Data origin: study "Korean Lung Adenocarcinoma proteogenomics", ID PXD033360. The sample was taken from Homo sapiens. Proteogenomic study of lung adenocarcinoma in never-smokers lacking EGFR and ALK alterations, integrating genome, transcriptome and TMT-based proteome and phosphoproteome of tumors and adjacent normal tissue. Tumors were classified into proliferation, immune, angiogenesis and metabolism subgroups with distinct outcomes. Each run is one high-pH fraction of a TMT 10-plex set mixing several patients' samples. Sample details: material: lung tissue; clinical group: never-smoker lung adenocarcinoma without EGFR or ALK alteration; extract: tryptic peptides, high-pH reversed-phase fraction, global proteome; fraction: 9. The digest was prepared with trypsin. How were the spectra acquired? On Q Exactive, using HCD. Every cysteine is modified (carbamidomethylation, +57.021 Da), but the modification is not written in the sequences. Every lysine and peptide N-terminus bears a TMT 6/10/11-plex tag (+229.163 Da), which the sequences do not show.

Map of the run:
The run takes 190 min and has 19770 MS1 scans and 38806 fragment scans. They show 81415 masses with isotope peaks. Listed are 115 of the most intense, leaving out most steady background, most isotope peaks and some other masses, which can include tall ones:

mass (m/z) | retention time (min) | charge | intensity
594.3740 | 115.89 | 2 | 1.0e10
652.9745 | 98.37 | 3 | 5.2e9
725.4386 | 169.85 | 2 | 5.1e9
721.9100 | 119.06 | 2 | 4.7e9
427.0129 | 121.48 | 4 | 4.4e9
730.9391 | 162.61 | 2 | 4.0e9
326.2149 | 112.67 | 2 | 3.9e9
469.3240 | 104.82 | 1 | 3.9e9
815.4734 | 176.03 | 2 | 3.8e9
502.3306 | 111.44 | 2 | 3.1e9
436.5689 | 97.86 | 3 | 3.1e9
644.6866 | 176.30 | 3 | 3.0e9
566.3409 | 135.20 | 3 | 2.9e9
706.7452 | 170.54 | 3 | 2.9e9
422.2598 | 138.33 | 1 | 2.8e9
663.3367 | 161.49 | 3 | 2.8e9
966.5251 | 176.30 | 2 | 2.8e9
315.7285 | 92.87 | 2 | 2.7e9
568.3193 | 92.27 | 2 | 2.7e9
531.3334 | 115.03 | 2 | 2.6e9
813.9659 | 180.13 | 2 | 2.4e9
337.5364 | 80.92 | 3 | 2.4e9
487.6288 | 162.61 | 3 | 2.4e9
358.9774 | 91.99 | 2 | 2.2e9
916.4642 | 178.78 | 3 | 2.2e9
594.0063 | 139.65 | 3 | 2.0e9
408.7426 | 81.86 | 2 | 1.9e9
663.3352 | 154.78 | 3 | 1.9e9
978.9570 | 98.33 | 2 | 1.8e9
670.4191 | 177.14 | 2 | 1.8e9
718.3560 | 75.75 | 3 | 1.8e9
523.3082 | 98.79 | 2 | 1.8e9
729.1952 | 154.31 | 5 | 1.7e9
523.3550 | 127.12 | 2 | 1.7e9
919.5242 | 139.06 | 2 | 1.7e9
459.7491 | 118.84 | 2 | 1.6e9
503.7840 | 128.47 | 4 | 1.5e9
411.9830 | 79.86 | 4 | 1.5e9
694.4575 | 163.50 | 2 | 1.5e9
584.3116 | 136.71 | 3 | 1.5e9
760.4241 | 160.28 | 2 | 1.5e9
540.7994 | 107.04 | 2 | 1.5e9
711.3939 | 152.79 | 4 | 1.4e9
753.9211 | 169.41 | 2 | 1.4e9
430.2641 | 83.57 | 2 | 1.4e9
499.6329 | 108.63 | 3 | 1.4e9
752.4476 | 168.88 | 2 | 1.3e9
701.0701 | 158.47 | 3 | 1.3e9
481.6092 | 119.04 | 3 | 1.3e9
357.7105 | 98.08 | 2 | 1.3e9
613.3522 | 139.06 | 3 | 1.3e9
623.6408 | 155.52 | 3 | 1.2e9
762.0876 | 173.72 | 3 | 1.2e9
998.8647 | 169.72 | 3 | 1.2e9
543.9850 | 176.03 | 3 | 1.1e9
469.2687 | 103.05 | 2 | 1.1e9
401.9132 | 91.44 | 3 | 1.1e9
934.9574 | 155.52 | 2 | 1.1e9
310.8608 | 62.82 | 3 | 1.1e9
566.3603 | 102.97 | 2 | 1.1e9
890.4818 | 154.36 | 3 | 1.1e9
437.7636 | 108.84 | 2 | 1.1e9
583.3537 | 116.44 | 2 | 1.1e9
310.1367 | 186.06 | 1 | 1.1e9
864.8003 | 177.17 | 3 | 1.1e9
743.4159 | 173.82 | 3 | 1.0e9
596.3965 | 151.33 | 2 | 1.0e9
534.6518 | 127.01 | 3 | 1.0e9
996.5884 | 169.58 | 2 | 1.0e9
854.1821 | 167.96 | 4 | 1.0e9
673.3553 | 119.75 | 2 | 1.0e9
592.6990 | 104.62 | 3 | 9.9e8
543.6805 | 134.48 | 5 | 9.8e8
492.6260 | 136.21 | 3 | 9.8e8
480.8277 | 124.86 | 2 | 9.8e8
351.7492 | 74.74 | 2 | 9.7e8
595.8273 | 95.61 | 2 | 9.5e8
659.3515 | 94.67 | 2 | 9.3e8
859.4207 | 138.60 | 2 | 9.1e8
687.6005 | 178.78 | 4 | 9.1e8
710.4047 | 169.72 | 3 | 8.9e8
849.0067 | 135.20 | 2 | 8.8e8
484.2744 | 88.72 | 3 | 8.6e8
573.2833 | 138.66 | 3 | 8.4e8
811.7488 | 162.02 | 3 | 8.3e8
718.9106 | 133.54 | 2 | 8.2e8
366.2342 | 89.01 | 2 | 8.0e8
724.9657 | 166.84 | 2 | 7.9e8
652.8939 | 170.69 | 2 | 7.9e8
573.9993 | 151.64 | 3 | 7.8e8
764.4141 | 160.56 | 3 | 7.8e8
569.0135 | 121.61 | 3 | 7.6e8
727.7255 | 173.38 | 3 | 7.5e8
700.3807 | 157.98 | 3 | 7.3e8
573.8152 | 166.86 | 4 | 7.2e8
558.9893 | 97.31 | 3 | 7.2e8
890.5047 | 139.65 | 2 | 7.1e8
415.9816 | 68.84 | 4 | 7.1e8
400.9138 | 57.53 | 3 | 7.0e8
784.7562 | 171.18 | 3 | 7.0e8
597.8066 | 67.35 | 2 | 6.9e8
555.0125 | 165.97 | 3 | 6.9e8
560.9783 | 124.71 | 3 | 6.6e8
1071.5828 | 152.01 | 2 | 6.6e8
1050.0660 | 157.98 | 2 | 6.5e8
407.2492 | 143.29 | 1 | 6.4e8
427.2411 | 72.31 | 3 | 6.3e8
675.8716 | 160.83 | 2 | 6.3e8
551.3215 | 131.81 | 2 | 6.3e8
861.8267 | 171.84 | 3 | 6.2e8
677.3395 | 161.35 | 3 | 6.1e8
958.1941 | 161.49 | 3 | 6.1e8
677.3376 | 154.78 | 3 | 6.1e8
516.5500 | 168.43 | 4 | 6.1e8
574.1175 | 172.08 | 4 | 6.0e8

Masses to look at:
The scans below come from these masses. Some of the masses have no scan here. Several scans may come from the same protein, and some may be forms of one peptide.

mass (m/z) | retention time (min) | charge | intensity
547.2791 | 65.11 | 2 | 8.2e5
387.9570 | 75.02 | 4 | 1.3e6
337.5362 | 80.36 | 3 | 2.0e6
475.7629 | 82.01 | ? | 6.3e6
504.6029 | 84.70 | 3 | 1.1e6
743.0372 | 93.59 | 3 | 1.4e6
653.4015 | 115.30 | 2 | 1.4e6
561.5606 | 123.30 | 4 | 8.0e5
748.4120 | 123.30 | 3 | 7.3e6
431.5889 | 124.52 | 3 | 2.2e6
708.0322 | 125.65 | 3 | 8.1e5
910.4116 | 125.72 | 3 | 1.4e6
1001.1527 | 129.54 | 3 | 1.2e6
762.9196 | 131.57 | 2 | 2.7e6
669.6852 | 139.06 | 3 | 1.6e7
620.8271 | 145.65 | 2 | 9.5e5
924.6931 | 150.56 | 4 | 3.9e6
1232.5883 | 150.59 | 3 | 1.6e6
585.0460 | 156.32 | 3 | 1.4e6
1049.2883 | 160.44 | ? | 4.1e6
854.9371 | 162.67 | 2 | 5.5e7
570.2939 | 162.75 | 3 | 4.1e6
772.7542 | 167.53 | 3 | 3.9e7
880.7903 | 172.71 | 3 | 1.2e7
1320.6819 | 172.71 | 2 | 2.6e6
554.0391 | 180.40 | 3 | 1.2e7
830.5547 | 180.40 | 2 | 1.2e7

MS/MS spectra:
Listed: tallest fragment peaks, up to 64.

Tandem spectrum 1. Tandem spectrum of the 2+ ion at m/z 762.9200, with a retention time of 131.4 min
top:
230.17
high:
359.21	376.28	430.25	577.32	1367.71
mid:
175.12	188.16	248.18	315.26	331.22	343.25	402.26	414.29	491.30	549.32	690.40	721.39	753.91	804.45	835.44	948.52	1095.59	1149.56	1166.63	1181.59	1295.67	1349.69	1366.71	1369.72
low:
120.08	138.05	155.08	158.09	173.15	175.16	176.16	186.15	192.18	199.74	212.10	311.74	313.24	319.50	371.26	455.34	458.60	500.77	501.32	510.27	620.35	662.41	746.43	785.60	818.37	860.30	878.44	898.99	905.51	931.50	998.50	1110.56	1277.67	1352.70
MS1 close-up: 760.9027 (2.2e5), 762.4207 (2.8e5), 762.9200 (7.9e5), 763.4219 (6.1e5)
Explained peaks: tag ion at 230.17, y1 at 376.28, b2 at 430.25, b1 at 359.21, b3 at 577.32, b5 at 804.45, b8 at 1149.56, y8 at 1166.63, b4 at 690.40, a1 at 331.22, y6 at 948.52, p-H2O^2 at 753.91, y5 at 835.44, y7 at 1095.59, y4 at 721.39, a2 at 402.26, y2 at 491.30, a3 at 549.32, y3 at 620.35, y6-NH3 at 931.50, immonium F at 120.08, a4 at 662.41
Best match: EAFLNTEDK (confidence 0.99)
Protein: Spectrin alpha chain, non-erythrocytic 1 (SPTAN1, Q13813)

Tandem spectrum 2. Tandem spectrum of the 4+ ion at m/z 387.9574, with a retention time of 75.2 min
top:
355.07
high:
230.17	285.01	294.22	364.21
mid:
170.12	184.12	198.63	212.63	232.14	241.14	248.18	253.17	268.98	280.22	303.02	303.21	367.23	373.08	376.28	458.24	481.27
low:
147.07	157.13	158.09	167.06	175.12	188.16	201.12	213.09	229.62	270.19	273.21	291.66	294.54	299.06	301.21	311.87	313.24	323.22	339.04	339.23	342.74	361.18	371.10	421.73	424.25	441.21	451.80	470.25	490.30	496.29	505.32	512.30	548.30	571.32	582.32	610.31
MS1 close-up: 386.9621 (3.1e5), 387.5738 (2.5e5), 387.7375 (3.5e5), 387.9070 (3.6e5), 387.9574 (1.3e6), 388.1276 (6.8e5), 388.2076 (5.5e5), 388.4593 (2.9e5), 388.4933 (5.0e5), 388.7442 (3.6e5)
Explained peaks: y6^2 at 364.21, tag ion at 230.17, b1^2 at 184.12, y4 at 458.24, b3 at 481.27, b2^2 at 212.63, y2 at 232.14, b1 at 367.23, b3^2 at 241.14, y1 at 175.12, a4 at 582.32, y7^2 at 421.73, y8^2 at 470.25, b4 at 610.31, b2 at 424.25, internal LRPE at 496.29, y1-NH3 at 158.09, a1 at 339.23, y3 at 361.18, y4-NH3 at 441.21, y4^2 at 229.62
Best match: HGGEPDLRPEGR (confidence 0.99)
Protein: Serine/threonine-protein kinase MRCK gamma (CDC42BPG, Q6DT37)

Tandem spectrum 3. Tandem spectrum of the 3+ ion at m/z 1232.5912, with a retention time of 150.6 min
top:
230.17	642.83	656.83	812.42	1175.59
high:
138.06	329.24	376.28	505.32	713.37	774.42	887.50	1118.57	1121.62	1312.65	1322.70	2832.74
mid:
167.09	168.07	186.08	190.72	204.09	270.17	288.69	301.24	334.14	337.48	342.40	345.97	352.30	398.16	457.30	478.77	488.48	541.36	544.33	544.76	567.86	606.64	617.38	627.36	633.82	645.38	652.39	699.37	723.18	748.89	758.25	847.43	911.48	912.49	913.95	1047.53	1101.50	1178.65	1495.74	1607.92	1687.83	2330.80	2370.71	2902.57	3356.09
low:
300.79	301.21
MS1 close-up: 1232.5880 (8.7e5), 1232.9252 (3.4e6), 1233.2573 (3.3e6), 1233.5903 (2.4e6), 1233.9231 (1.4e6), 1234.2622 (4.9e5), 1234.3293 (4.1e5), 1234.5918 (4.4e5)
Explained peaks: b9 at 1175.59, y4 at 812.42, b10^2 at 656.83, tag ion at 230.17, y1 at 376.28, y10 at 1322.70, b5 at 774.42, b6 at 887.50, b11^2 at 713.37, b8 at 1118.57, b10 at 1312.65, y7 at 1121.62, y2 at 505.32, b1 at 329.24, b16^2 at 913.95, b12^2 at 748.89, b2 at 457.30, y3 at 652.39, b4 at 645.38, y5 at 911.48, y8 at 1178.65, b7 at 1047.53, b15-H2O^2 at 847.43, b3 at 544.33, b19^2 at 1101.50, b4-H2O at 627.36, a1 at 301.24, a4 at 617.38
Best match: VQSTELCAGHLAGGTDSCQGDSGGPLVCFEK (confidence 0.99)
Protein: Plasminogen (PLG, P00747)

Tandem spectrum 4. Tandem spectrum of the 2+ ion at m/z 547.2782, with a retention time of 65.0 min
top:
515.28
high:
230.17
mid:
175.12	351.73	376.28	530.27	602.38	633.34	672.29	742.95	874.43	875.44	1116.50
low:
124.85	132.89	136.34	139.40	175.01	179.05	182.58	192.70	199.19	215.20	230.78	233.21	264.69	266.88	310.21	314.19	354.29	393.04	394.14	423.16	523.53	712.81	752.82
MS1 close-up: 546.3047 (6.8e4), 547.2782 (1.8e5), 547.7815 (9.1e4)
Explained peaks: none made
Best match: unidentified

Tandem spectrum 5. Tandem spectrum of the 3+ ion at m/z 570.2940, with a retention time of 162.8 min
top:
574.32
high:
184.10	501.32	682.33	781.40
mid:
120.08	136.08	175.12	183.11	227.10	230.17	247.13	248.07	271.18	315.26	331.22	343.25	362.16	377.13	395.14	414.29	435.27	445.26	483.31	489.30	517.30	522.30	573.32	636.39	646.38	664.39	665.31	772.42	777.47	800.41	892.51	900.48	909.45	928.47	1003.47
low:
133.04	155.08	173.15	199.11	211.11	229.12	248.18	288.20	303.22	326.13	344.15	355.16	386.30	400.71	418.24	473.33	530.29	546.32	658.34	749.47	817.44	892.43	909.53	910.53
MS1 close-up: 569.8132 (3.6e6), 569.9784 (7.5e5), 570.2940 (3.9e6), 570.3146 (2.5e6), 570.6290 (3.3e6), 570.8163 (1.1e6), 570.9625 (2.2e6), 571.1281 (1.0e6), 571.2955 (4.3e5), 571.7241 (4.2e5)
Explained peaks: b3 at 574.32, y5 at 682.33, y6 at 781.40, tag ion at 230.17, y4 at 522.30, b1 at 331.22, y1 at 175.12, b5 at 800.41, b2 at 517.30, a5 at 772.42, b6 at 928.47, internal PE at 227.10, a2 at 489.30, internal CSF-H2O at 377.13, y3 at 435.27, immonium F at 120.08, y2-NH3 at 271.18, a6 at 900.48, y5-NH3 at 665.31, internal CSF at 395.14, internal CS at 248.07, y7-NH3 at 892.43, y2 at 288.20, a3 at 546.32, y3-NH3 at 418.24, internal GP at 155.08, a1 at 303.22, immonium C(cam) at 133.04, internal PEQ at 355.16, internal PE-CO at 199.11
Best match: TWGPEQVCSFLR (confidence 0.99)
Protein: Deoxynucleoside triphosphate triphosphohydrolase SAMHD1 (SAMHD1, Q9Y3Z3)

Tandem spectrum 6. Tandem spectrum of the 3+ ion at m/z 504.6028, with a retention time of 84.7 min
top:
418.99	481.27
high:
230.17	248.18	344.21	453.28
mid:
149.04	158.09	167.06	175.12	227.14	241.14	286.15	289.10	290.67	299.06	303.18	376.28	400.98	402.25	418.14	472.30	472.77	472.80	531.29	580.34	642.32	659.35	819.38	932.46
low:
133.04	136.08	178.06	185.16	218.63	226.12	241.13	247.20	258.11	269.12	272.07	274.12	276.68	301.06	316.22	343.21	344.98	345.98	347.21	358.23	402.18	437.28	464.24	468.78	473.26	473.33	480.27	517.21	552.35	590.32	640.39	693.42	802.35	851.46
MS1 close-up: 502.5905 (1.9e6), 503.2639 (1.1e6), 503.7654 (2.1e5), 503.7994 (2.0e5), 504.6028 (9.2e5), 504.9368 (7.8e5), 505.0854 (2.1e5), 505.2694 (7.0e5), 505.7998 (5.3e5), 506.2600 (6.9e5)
Explained peaks: b2 at 481.27, b1 at 344.21, a2 at 453.28, tag ion at 230.17, y6 at 819.38, b2^2 at 241.14, y1 at 175.12, y7 at 932.46, y3 at 402.25, y5 at 659.35, b3 at 580.34, b3^2 at 290.67, y4 at 531.29, y5-NH3 at 642.32, internal CQE at 418.14, y2-NH3 at 286.15, y1-NH3 at 158.09, internal CQ at 289.10, y2 at 303.18, a1 at 316.22, b4 at 693.42, y6-NH3 at 802.35, immonium C(cam) at 133.04, b2-NH3 at 464.24, internal LC at 274.12, b4^2 at 347.21, a3 at 552.35, internal QE at 258.11, internal CQEV at 517.21, internal LCQ at 402.18
Best match: NHVLCQEVQR (confidence 0.99)
Protein: TPR and ankyrin repeat-containing protein 1 (TRANK1, O15050)

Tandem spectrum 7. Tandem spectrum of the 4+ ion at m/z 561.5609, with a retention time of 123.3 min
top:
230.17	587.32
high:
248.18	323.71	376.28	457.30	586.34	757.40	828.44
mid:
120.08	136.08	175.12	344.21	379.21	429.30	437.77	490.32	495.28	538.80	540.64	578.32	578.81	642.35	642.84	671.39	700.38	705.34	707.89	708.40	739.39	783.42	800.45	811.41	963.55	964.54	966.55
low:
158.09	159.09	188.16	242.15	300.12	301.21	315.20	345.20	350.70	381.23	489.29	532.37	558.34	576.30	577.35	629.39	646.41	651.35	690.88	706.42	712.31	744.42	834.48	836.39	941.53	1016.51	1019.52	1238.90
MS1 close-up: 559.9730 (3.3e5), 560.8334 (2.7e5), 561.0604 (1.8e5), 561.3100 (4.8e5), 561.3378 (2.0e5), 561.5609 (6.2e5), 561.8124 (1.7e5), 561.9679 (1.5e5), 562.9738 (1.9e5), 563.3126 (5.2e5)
Explained peaks: y8^2 at 587.32, tag ion at 230.17, b5 at 757.40, b6 at 828.44, b3 at 586.34, y1 at 376.28, b2 at 457.30, y3^2 at 323.71, y5^2 at 437.77, y9-NH3^2 at 642.84, b1 at 344.21, a6 at 800.45, b4 at 700.38, y7^2 at 538.80, a2 at 429.30, y10^2 iso1 at 708.40, b5-H2O at 739.39, y2 at 490.32, y8-NH3^2 at 578.81, y9-H2O^2 at 642.35, y6^2 at 495.28, b6-NH3 at 811.41, y8-H2O^2 at 578.32, y10^2 at 707.89, internal LQ at 242.15, b7 at 941.53, a3 at 558.34, y4-NH3 at 744.42, y9^2 at 651.35, y3-NH3 at 629.39, internal PSD at 300.12, y3-NH3^2 at 315.20, y4^2 at 381.23
Best match: NLENGALQPSDLDRNK with an M+1 precursor (confidence 0.99)
Protein: Serine/threonine-protein kinase 24 (STK24, Q9Y6E0)

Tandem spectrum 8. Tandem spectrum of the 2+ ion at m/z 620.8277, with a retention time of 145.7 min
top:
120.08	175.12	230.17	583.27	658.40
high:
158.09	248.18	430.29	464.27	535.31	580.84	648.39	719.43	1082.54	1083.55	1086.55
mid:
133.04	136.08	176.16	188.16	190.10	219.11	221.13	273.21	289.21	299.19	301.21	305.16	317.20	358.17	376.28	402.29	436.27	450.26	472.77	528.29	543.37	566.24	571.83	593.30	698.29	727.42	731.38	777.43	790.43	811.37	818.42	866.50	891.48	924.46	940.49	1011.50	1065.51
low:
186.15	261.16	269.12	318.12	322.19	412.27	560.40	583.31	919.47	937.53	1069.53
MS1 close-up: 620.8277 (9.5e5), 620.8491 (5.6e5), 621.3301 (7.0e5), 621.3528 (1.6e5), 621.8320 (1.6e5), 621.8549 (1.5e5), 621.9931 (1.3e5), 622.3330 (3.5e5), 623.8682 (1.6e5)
Explained peaks: tag ion at 230.17, y1 at 175.12, b4 at 658.40, y4 at 583.27, immonium F at 120.08, b2 at 430.29, y1-NH3 at 158.09, b1 at 317.20, b3 at 543.37, b5 at 818.42, y2-NH3 at 305.16, y7 at 924.46, y4-NH3 at 566.24, y6 at 811.37, a2 at 402.29, immonium C(cam) at 133.04, a5 at 790.43, a6 at 891.48, y5 at 698.29, a1 at 289.21, b6 at 919.47, b2-H2O at 412.27, y2 at 322.19
Best match: SLLDCTFR (confidence 0.90)
Protein: Mediator of RNA polymerase II transcription subunit 14 (MED14, O60244)
Apparently also in the isolation window: AYALAFAER [z=2] - b2 at 464.27, b3 at 535.31, y5 at 593.30, b4 at 648.39, b5 at 719.43, y7 at 777.43, b6 at 866.50, b7 at 937.53, y8 at 940.49

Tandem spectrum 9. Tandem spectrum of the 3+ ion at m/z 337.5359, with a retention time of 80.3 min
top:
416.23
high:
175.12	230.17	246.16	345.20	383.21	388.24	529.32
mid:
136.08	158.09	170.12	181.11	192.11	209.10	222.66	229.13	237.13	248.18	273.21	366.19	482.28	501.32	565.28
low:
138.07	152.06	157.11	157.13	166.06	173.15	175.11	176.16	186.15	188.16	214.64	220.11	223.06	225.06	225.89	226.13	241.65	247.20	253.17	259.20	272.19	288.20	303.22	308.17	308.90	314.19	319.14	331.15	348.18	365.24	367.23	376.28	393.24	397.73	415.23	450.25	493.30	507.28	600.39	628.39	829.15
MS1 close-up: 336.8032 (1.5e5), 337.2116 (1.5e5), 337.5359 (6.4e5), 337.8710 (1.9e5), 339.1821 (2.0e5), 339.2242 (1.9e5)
Explained peaks: b2 at 416.23, b1 at 345.20, y1 at 175.12, b3 at 529.32, y3 at 383.21, a2 at 388.24, tag ion at 230.17, y2 at 246.16, y3^2 at 192.11, a3 at 501.32, internal HA at 209.10, y4 at 482.28, y3-NH3 at 366.19, y1-NH3 at 158.09, internal VH at 237.13, y2-NH3 at 229.13, internal HA-CO at 181.11, b4 at 628.39, y4^2 at 241.65, y1-H2O at 157.11, a4 at 600.39, internal VHA at 308.17
Best match: DALVHAR (confidence 0.99)
Protein: Mediator of RNA polymerase II transcription subunit 14 (MED14, O60244)

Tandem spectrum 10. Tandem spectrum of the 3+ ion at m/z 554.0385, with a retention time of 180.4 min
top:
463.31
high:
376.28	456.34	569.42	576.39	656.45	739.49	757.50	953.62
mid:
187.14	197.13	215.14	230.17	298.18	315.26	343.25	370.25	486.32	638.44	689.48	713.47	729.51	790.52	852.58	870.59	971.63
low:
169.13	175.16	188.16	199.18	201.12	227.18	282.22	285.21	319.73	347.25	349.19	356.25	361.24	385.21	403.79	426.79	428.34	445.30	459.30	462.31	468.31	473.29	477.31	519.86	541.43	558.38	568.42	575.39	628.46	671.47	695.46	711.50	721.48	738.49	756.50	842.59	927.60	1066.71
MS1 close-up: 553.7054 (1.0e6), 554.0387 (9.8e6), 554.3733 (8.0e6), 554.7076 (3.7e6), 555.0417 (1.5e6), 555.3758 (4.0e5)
Explained peaks: y2 at 463.31, y3 at 576.39, b5 at 757.50, b2 at 456.34, b3 at 569.42, y1 at 376.28, b5-H2O at 739.49, b4 at 656.45, b7-H2O at 953.62, tag ion at 230.17, b4-H2O at 638.44, b1 at 343.25, internal TL-CO at 187.14, y4 at 689.48, b6 at 870.59, b7 at 971.63, y5 at 790.52, internal TL at 215.14, internal TL-H2O at 197.13, b6-H2O at 852.58, a5 at 729.51, a1 at 315.26, y3-H2O at 558.38, internal LL-CO at 199.18, a2 at 428.34, a6 at 842.59, a3 at 541.43, a4 at 628.46, y2-H2O at 445.30, b8-H2O at 1066.71, internal LS at 201.12, y4-H2O at 671.47, internal LL at 227.18
Best match: LLLSTLTLLSK (confidence 0.99)
Protein: Glucosamine 6-phosphate N-acetyltransferase (GNPNAT1, Q96EK6)

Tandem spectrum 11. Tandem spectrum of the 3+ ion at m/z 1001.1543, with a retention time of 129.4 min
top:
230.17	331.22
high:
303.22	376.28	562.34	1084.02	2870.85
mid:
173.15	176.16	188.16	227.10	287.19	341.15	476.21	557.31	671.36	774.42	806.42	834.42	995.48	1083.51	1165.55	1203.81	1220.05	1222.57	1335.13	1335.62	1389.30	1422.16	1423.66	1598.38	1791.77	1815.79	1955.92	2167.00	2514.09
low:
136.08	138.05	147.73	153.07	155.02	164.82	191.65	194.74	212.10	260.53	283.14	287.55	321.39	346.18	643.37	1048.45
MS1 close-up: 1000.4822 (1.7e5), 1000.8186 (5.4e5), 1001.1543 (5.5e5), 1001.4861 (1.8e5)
Explained peaks: tag ion at 230.17, b1 at 331.22, y1 at 376.28, y3 at 562.34, a1 at 303.22, y17^2 at 1084.02, y5 at 774.42, b4 at 671.36, b5 at 834.42, y21^2 at 1335.62, internal PEN at 341.15, b3 at 557.31, a5 at 806.42, b19^2 at 1220.05, y19^2 at 1222.57, y17 at 2167.00, internal PE at 227.10, y18^2 at 1165.55, a4 at 643.37, internal PNA at 283.14, internal PN at 212.10, immonium Y at 136.08
Best match: TPENYPNAGLTMNYCRN[+0.9840]PDADK with an M+1 precursor (confidence 0.55); else TPENYPNAGLTMN[+0.9840]YCRNPDADK with an M+1 precursor (confidence 0.20); else TPENYPN[+0.9840]AGLTMNYCRNPDADK with an M+1 precursor (confidence 0.10); else TPENYPNAGLTMNYCRNPDADK with an M+2 precursor (confidence 0.05)
The 1 Da shift has two readings: isotope or deamidation.
Protein: Plasminogen (PLG, P00747)

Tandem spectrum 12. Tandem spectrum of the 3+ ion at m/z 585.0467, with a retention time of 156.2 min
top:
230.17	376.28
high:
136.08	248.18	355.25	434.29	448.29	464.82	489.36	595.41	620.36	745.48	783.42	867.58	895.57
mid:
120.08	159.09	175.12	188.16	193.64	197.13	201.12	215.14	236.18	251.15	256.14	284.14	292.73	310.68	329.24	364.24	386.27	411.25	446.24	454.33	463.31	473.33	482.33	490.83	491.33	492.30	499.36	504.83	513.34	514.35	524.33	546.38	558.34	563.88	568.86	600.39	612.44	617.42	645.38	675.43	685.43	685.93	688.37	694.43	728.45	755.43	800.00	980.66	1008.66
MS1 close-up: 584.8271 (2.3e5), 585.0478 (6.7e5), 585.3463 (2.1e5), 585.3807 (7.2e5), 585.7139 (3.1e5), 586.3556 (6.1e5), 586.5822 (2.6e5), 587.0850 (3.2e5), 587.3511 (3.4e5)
Explained peaks: y1 at 376.28, tag ion at 230.17, y2 at 489.36, b5^2 at 448.29, b4^2 at 355.25, b5 at 895.57, a5 at 867.58, b3-NH3 at 595.41, y4 at 745.48, immonium W at 159.09, y3 at 617.42, y4-NH3 at 728.45, y3-NH3 at 600.39, a6 at 980.66, b2-NH3 at 482.33, b7^2 at 568.86, b3 at 612.44, b6^2 at 504.83, b1 at 386.27, b2 at 499.36, b1^2 at 193.64, b6 at 1008.66
Best match: RIIPWIQQLK (confidence 0.99)
Protein: Mediator of RNA polymerase II transcription subunit 14 (MED14, O60244)

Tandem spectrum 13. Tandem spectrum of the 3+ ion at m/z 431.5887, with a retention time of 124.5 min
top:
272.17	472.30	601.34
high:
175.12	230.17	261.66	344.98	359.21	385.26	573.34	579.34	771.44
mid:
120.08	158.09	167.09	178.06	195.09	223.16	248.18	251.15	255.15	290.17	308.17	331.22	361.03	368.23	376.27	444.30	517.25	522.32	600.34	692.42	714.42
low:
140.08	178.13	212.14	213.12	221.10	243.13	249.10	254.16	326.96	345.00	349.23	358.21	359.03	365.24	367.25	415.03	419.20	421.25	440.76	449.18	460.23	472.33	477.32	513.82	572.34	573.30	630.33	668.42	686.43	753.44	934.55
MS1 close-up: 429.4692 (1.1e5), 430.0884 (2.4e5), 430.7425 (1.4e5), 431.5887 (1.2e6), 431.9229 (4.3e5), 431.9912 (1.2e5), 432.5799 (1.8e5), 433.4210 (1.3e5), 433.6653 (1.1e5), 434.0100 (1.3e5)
Explained peaks: b3 at 601.34, b2 at 472.30, y2 at 272.17, b1 at 359.21, y3 at 385.26, y1 at 175.12, y5 at 579.34, b5 at 771.44, tag ion at 230.17, y4^2 at 261.66, a3 at 573.34, internal GH at 195.09, y2-NH3 at 255.15, y4 at 522.32, internal LGH at 308.17, b4 at 714.42, a1 at 331.22, a2 at 444.30, internal HL-CO at 223.16, y6 at 692.42, y5^2 at 290.17, internal HL at 251.15, internal GH-CO at 167.09, y1-NH3 at 158.09, y3-NH3 at 368.23, a4 at 686.43, b5-H2O at 753.44, internal LGHL at 421.25, internal LE at 243.13, y8 at 934.55, y2-H2O at 254.16, y3-H2O at 367.25
Best match: ELELGHLPR (confidence 0.99)
Protein: Ras-interacting protein 1 (RASIP1, Q5U651)

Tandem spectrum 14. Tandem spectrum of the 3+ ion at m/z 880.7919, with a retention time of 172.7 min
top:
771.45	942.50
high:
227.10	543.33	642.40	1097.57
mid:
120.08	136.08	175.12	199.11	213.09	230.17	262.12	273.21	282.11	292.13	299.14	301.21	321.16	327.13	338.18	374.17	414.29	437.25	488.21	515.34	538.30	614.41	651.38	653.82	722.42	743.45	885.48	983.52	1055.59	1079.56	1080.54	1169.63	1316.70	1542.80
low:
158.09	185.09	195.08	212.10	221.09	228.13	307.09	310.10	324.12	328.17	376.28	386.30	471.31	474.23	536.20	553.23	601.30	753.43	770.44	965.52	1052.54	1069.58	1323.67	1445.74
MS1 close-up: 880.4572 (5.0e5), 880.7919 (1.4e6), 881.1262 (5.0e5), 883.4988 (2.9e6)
Explained peaks: b5 at 771.45, y8 at 942.50, b3 at 543.33, b4 at 642.40, b8 at 1097.57, internal EP at 227.10, b7 at 983.52, internal PDN at 327.13, y10 at 1169.63, b2 at 414.29, y11 at 1316.70, b1 at 301.21, y1 at 175.12, y9 at 1055.59, internal EP-CO at 199.11, y6 at 722.42, tag ion at 230.17, y4 at 538.30, y7 at 885.48, a5 at 743.45, internal NPEF at 488.21, immonium F at 120.08, internal PD at 213.09, b8-NH3 at 1080.54, y2-NH3 at 321.16, y5 at 651.38, y2 at 338.18, immonium Y at 136.08, internal GYA at 292.13, internal FN at 262.12, a3 at 515.34, internal PEF at 374.17, b8-H2O at 1079.56, y3 at 437.25, a1 at 273.21, a4 at 614.41, y13 at 1542.80, internal PDNPE at 553.23, b7-H2O at 965.52, b10 at 1323.67, a8 at 1069.58, a2 at 386.30, internal GY at 221.09, y1-NH3 at 158.09, y12 at 1445.74, internal PEFNI at 601.30, internal PD-CO at 185.09, internal NI at 228.13, internal NP at 212.10, b5-H2O at 753.43
Best match: ALEVEPDNPEFNIGYAITVYR with an M+1 precursor (confidence 0.99)
Protein: Interferon-induced protein with tetratricopeptide repeats 5 (IFIT5, Q13325)

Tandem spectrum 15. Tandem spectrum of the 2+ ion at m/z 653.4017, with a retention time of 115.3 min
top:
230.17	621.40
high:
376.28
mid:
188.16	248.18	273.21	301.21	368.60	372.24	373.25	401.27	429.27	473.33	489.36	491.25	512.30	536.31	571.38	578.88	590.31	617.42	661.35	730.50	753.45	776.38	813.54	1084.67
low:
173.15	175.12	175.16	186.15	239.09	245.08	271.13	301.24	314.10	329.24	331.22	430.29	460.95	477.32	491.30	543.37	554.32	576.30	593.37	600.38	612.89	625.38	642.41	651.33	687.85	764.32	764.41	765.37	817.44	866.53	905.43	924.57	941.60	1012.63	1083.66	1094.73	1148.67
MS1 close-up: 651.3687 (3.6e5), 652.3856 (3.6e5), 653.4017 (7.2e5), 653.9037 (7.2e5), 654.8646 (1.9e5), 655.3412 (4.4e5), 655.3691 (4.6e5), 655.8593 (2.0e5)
Explained peaks: p-CH4SO^2 at 621.40, tag ion at 230.17, y1 at 376.28, b1 at 301.21, b2 at 429.27, b3-CH4SO at 512.30, a1 at 273.21, y2 at 489.36, y3 at 617.42, b5-CH4SO at 753.45, y5-CH4SO at 813.54, y4 at 730.50, a2 at 401.27, b4-CH4SO at 625.38, y6-CH4SO at 941.60, b5 at 817.44, b6-CH4SO at 866.53, b3 at 576.30
Best match: AQM[+15.9949]IQIK (confidence 0.99)
Protein: Interferon-induced protein with tetratricopeptide repeats 5 (IFIT5, Q13325) (or a close relative)

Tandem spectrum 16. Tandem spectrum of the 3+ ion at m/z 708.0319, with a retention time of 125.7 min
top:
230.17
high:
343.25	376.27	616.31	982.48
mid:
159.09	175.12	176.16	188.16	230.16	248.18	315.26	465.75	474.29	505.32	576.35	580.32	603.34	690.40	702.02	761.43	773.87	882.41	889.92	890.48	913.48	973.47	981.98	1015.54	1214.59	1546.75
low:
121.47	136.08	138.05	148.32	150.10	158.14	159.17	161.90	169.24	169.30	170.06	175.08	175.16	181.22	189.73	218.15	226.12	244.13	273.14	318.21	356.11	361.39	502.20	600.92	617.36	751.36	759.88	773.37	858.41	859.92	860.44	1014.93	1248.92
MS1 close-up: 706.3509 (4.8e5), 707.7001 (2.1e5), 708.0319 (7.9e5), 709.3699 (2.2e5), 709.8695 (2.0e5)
Explained peaks: tag ion at 230.17, y1 at 376.27, b8^2 at 616.31, b1 at 343.25, immonium W at 159.09, y5 at 761.43, y2 at 505.32, b3 at 603.34, b6-NH3 at 913.48, a1 at 315.26, b2 at 474.29, y3 at 576.35, y4 at 690.40, y13^2 at 889.92, y6 at 890.48, b6^2 at 465.75, b8-NH3 at 1214.59, p-NH3^3 at 702.02, b11^2 iso1 at 773.87, y11-NH3^2 at 751.36, y11^2 at 759.88, b11^2 at 773.37, internal WDEA at 502.20
Best match: LMENGRWDEANAEK with an M+1 precursor (confidence 0.99)
Protein: Oxysterol-binding protein 1 (OSBP, P22059)

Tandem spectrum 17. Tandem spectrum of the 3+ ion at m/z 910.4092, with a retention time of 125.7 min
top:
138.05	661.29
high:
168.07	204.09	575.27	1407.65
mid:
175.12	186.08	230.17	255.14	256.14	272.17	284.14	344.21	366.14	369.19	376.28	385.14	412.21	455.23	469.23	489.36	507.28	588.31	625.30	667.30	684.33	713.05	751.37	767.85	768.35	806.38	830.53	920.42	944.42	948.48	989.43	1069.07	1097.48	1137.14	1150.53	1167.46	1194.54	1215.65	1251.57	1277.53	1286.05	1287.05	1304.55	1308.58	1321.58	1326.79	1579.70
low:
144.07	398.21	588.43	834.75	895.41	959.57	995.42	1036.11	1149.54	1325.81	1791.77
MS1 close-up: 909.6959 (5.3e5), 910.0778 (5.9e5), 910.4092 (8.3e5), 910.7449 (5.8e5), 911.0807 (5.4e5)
Explained peaks: b9^2 at 661.29, b7^2 at 575.27, y12 at 1407.65, tag ion at 230.17, y2 at 272.17, y14 at 1579.70, y2-NH3 at 255.14, y11 at 1308.58, b5-NH3 at 920.42, b4^2 at 412.21, b12^2 iso1 at 768.35, b12^2 at 767.85, y9 at 1194.54, internal PW at 284.14, y6 at 751.37, b5^2 at 469.23, b1 at 344.21, y3-NH3 at 369.19, y8 at 1097.48, b4-NH3 at 806.38, b2 at 507.28, y1 at 175.12, internal PDGD at 385.14, y10 at 1251.57, internal PW-CO at 256.14, b15^2 at 989.43, b9 at 1321.58, b9-NH3 at 1304.55, b3 at 667.30, y5 at 588.31, b7 iso1 at 1150.53, b7 at 1149.54, y16 at 1791.77
Best match: NYCRNPDGDVGGPWCYTTNPR with an M+1 precursor (confidence 0.99)
Protein: Plasminogen (PLG, P00747)

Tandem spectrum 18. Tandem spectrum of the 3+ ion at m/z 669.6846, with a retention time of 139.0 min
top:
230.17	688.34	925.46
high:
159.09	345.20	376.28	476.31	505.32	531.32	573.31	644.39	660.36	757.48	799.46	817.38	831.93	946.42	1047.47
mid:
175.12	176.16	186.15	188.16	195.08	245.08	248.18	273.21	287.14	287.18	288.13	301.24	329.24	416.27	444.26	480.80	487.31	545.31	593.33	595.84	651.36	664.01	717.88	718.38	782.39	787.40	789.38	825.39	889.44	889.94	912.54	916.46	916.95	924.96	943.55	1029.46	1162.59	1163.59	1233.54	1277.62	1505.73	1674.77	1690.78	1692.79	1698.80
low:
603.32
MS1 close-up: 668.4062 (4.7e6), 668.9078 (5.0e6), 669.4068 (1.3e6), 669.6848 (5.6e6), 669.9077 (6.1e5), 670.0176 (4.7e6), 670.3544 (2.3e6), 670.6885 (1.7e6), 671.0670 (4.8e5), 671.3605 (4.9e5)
Explained peaks: tag ion at 230.17, b4 at 688.34, immonium W at 159.09, b1 at 345.20, y1 at 376.28, y8^2 at 660.36, y3-NH3 at 644.39, y6^2 at 531.32, y2 at 505.32, b6 at 946.42, b5 at 817.38, b7 at 1047.47, y4-NH3 at 757.48, b3 at 573.31, y11^2 at 831.93, b7-H2O at 1029.46, b2 at 444.26, y7^2 at 595.84, a2 at 416.27, y5-NH3 at 943.55, y9^2 iso1 at 718.38, a5 at 789.38, internal TW at 288.13, y9^2 at 717.88, y5^2 at 480.80, p-NH3^3 at 664.01, internal ED at 245.08, a3 at 545.31, b8 at 1233.54, y2-H2O at 487.31, y10^2 at 782.39, y8-H2O^2 at 651.36
Best match: DVEDEETWIREK (confidence 0.99)
Protein: Spectrin alpha chain, non-erythrocytic 1 (SPTAN1, Q13813)

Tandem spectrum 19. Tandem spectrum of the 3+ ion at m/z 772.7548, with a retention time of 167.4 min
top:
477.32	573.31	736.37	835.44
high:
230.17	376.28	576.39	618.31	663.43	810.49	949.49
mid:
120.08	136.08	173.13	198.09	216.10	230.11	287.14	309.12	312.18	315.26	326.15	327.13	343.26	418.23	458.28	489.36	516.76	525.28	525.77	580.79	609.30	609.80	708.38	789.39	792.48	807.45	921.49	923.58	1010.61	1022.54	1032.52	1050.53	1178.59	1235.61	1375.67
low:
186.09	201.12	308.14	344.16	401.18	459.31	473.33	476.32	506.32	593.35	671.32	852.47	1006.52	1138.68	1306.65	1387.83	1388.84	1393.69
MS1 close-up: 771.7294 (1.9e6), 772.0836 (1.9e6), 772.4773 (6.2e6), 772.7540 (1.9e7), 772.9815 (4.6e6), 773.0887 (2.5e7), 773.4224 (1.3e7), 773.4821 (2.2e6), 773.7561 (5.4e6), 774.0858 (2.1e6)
Explained peaks: y2 at 477.32, b5 at 835.44, b4 at 736.37, b3 at 573.31, y4 at 663.43, y1 at 376.28, y5 at 810.49, tag ion at 230.17, b6 at 949.49, y3 at 576.39, b2 at 458.28, b7 at 1050.53, a5 at 807.45, b1 at 343.26, internal NT-H2O at 198.09, internal NT at 216.10, immonium F at 120.08, y7 at 1010.61, internal NTQ-H2O at 326.15, y6 at 923.58, internal TQ at 230.11, immonium Y at 136.08, b8 at 1178.59, a1 at 315.26, b7-H2O at 1032.52, b11-H2O at 1375.67, b9 at 1235.61, a4 at 708.38, a6 at 921.49, internal SL-CO at 173.13, internal TQG at 287.14, y5-H2O at 792.48, a7 at 1022.54, internal SL at 201.12, y9 at 1138.68, internal QG at 186.09, internal NTQ at 344.16, internal NTQG at 401.18, b11 at 1393.69, b10 at 1306.65, y2-H2O at 459.31
Best match: LDDYVNTQGASLFSVTK (confidence 0.99)
Protein: Plasminogen (PLG, P00747)

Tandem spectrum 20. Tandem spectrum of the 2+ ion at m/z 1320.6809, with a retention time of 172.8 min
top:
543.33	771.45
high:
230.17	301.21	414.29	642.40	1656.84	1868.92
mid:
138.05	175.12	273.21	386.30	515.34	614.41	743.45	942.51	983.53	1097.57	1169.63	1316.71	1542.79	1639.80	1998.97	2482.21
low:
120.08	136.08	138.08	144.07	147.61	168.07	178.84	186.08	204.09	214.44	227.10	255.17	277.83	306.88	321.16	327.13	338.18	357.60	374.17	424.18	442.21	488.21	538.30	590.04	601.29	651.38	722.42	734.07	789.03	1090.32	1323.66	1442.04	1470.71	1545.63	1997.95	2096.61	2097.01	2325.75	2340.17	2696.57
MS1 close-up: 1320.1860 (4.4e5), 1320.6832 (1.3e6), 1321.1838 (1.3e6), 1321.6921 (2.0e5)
Explained peaks: b3 at 543.33, b5 at 771.45, b1 at 301.21, b4 at 642.40, tag ion at 230.17, b2 at 414.29, y16 at 1868.92, y14 at 1656.84, a1 at 273.21, y13 at 1542.79, a3 at 515.34, y11 at 1316.71, b8 at 1097.57, b7 at 983.53, a5 at 743.45, y8 at 942.51, a4 at 614.41, y1 at 175.12, a2 at 386.30, y17 iso1 at 1998.97, y14-NH3 at 1639.80, y10 at 1169.63, b10 at 1323.66, internal NPEF at 488.21, y4 at 538.30, internal EP at 227.10, y17 at 1997.95, y6 at 722.42, y2-NH3 at 321.16, internal PDN at 327.13, internal PEF at 374.17, y5 at 651.38, internal PDNP at 424.18, y2 at 338.18, immonium F at 120.08, immonium Y at 136.08
Best match: ALEVEPDNPEFNIGYAITVYR with an M+1 precursor (confidence 0.99)
Protein: Interferon-induced protein with tetratricopeptide repeats 5 (IFIT5, Q13325)

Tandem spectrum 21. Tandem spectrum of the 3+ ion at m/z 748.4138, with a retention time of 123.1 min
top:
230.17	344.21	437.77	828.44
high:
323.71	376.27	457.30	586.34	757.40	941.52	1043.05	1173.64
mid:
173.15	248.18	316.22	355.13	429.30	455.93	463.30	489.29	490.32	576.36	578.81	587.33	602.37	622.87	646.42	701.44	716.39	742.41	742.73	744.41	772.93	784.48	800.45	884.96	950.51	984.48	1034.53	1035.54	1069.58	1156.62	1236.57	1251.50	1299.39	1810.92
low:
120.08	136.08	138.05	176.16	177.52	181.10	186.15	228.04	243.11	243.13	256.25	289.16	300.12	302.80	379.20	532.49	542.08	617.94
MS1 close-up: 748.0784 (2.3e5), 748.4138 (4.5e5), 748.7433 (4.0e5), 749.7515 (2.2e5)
Explained peaks: tag ion at 230.17, b6 at 828.44, y5^2 at 437.77, b1 at 344.21, y8 at 1173.64, b5 at 757.40, y3^2 at 323.71, y1 at 376.27, b3 at 586.34, b7 at 941.52, b2 at 457.30, y2 at 490.32, y3 at 646.42, y8^2 at 587.33, y8-NH3 at 1156.62, a2 at 429.30, b8 at 1069.58, a1 at 316.22, y8-NH3^2 at 578.81, p-NH3^3 at 742.41, y14-NH3^2 at 884.96, y4-NH3 at 744.41, internal LE at 243.13, internal PSD at 300.12, internal NGA at 243.11
Best match: NLENGALQPSDLDRNK with an M+1 precursor (confidence 0.99)
Protein: Serine/threonine-protein kinase 24 (STK24, Q9Y6E0)

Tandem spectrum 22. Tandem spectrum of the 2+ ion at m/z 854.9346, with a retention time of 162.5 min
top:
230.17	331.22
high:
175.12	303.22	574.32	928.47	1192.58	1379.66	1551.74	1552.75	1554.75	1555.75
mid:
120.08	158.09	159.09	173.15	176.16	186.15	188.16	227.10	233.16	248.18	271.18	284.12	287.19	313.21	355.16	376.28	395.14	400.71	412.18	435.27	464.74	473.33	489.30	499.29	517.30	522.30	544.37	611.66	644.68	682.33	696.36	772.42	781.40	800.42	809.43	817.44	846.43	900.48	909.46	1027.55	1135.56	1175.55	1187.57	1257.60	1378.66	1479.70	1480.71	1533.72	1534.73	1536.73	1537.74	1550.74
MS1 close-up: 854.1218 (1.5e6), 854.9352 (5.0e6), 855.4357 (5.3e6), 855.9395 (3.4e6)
Same neutral mass as scan 5, at another charge and at about the same time. Recurring here: that scan's b3, b5, b6, y1, y3, y4, y5 and y6.
Explained peaks: tag ion at 230.17, b1 at 331.22, y1 at 175.12, b3 at 574.32, y11 iso1 at 1379.66, y10 at 1192.58, a1 at 303.22, b6 at 928.47, b2 at 517.30, y11 at 1378.66, b5 at 800.42, y9 at 1135.56, immonium F at 120.08, y7 at 909.46, internal PEQ at 355.16, a2 at 489.30, b7 at 1027.55, internal PE at 227.10, y5 at 682.33, y2-NH3 at 271.18, p-NH3^2 at 846.43, y1-NH3 at 158.09, y4 at 522.30, y6 at 781.40, immonium W at 159.09, internal GPE at 284.12, y3 at 435.27, a5 at 772.42, y10-NH3 at 1175.55, internal GPEQ at 412.18, internal CSF at 395.14, b8 at 1187.57, a6 at 900.48, b2-H2O at 499.29
Best match: TWGPEQVCSFLR (confidence 0.99)
Protein: Deoxynucleoside triphosphate triphosphohydrolase SAMHD1 (SAMHD1, Q9Y3Z3)

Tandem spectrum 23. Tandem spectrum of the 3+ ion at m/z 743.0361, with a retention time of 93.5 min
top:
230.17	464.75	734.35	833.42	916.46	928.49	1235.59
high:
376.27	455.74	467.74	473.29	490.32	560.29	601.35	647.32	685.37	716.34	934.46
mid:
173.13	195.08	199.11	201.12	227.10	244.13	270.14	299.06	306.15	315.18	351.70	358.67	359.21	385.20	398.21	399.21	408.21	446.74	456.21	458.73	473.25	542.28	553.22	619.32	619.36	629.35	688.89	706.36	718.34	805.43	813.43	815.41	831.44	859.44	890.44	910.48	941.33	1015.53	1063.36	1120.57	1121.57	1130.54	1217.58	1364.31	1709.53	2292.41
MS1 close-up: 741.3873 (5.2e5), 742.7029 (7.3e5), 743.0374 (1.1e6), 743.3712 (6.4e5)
Explained peaks: y6-CH4SO at 928.49, b5 at 734.35, tag ion at 230.17, b6 at 833.42, b7-H2O at 916.46, b10 at 1235.59, b7 at 934.46, y1 at 376.27, b5-H2O at 716.34, y3-H2O at 601.35, b4 at 647.32, y2-NH3 at 473.29, b3 at 560.29, y2 at 490.32, internal PE at 227.10, internal VT-CO at 173.13, b2 at 473.25, internal PE-CO at 199.11, internal VT at 201.12, a6 at 805.43, y3 at 619.36, b1 at 359.21, a5 at 706.36, b6-H2O at 815.41, y5-CH4SO at 831.44, b8-H2O at 1015.53, b3-H2O at 542.28, b9 iso1 at 1121.57, b9 at 1120.57, b10-H2O at 1217.58
Best match: ENSSSVTVSDPEM[+15.9949]ENK (confidence 0.90)
Protein: UBAP1-MVB12-associated (UMA)-domain containing protein 1 (UMAD1, C9J7I0)

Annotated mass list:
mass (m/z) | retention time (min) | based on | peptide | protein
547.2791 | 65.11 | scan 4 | unassigned | -
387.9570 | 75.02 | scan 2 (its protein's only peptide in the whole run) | HGGEPDLRPEGR | CDC42BPG (rests on one peptide)
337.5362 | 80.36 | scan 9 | DALVHAR | MED14
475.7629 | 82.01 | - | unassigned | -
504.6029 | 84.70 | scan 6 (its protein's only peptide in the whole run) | NHVLCQEVQR | TRANK1 (rests on one peptide)
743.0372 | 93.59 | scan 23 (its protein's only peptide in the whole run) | ENSSSVTVSDPEM[+15.9949]ENK | UMAD1 (rests on one peptide)
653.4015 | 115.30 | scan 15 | AQM[+15.9949]IQIK | IFIT5 (or a close relative)
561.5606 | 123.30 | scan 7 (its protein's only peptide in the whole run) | NLENGALQPSDLDRNK with an M+1 precursor | STK24 (rests on one peptide)
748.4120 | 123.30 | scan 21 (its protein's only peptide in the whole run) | NLENGALQPSDLDRNK with an M+1 precursor | STK24 (rests on one peptide)
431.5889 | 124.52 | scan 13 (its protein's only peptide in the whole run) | ELELGHLPR | RASIP1 (rests on one peptide)
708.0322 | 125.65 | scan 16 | LMENGRWDEANAEK with an M+1 precursor | OSBP
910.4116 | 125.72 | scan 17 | NYCRNPDGDVGGPWCYTTNPR with an M+1 precursor | PLG
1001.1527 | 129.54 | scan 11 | TPENYPNAGLTMNYCRN[+0.9840]PDADK with an M+1 precursor (uncertain) | PLG
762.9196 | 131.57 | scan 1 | EAFLNTEDK | SPTAN1
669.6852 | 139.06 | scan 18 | DVEDEETWIREK | SPTAN1
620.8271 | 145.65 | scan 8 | SLLDCTFR | MED14
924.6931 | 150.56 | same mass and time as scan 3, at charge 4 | VQSTELCAGHLAGGTDSCQGDSGGPLVCFEK | PLG
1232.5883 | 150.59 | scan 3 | VQSTELCAGHLAGGTDSCQGDSGGPLVCFEK | PLG
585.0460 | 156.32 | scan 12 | RIIPWIQQLK | MED14
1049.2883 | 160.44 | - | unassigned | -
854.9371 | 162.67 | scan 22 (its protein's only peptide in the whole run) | TWGPEQVCSFLR | SAMHD1 (rests on one peptide)
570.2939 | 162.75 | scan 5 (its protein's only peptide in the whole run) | TWGPEQVCSFLR | SAMHD1 (rests on one peptide)
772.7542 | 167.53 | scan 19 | LDDYVNTQGASLFSVTK | PLG
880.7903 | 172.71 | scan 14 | ALEVEPDNPEFNIGYAITVYR with an M+1 precursor | IFIT5
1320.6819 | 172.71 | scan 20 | ALEVEPDNPEFNIGYAITVYR with an M+1 precursor | IFIT5
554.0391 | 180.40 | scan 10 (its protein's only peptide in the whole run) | LLLSTLTLLSK | GNPNAT1 (rests on one peptide)
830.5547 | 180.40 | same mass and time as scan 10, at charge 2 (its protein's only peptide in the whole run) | LLLSTLTLLSK | GNPNAT1 (rests on one peptide)

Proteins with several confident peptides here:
- Scans 1 and 18: 2 peptides of Spectrin alpha chain, non-erythrocytic 1 (SPTAN1, Q13813). These scans cover residues 792-803 and 1465-1473 of its 2472 residues.
- Scans 3, 11, 17 and 19: 4 peptides of Plasminogen (PLG, P00747). These scans cover residues 22-38, 412-433, 529-549 and 739-769 of its 810 residues.
- Scans 8, 9 and 12: 3 peptides of Mediator of RNA polymerase II transcription subunit 14 (MED14, O60244). These scans cover residues 142-148, 488-497 and 704-711 of its 1454 residues.
- Scans 14, 15 and 20: 2 peptides of Interferon-induced protein with tetratricopeptide repeats 5 (IFIT5, Q13325). These scans cover residues 166-186 and 295-301 of its 482 residues. 1 of the peptides could also come from a close relative.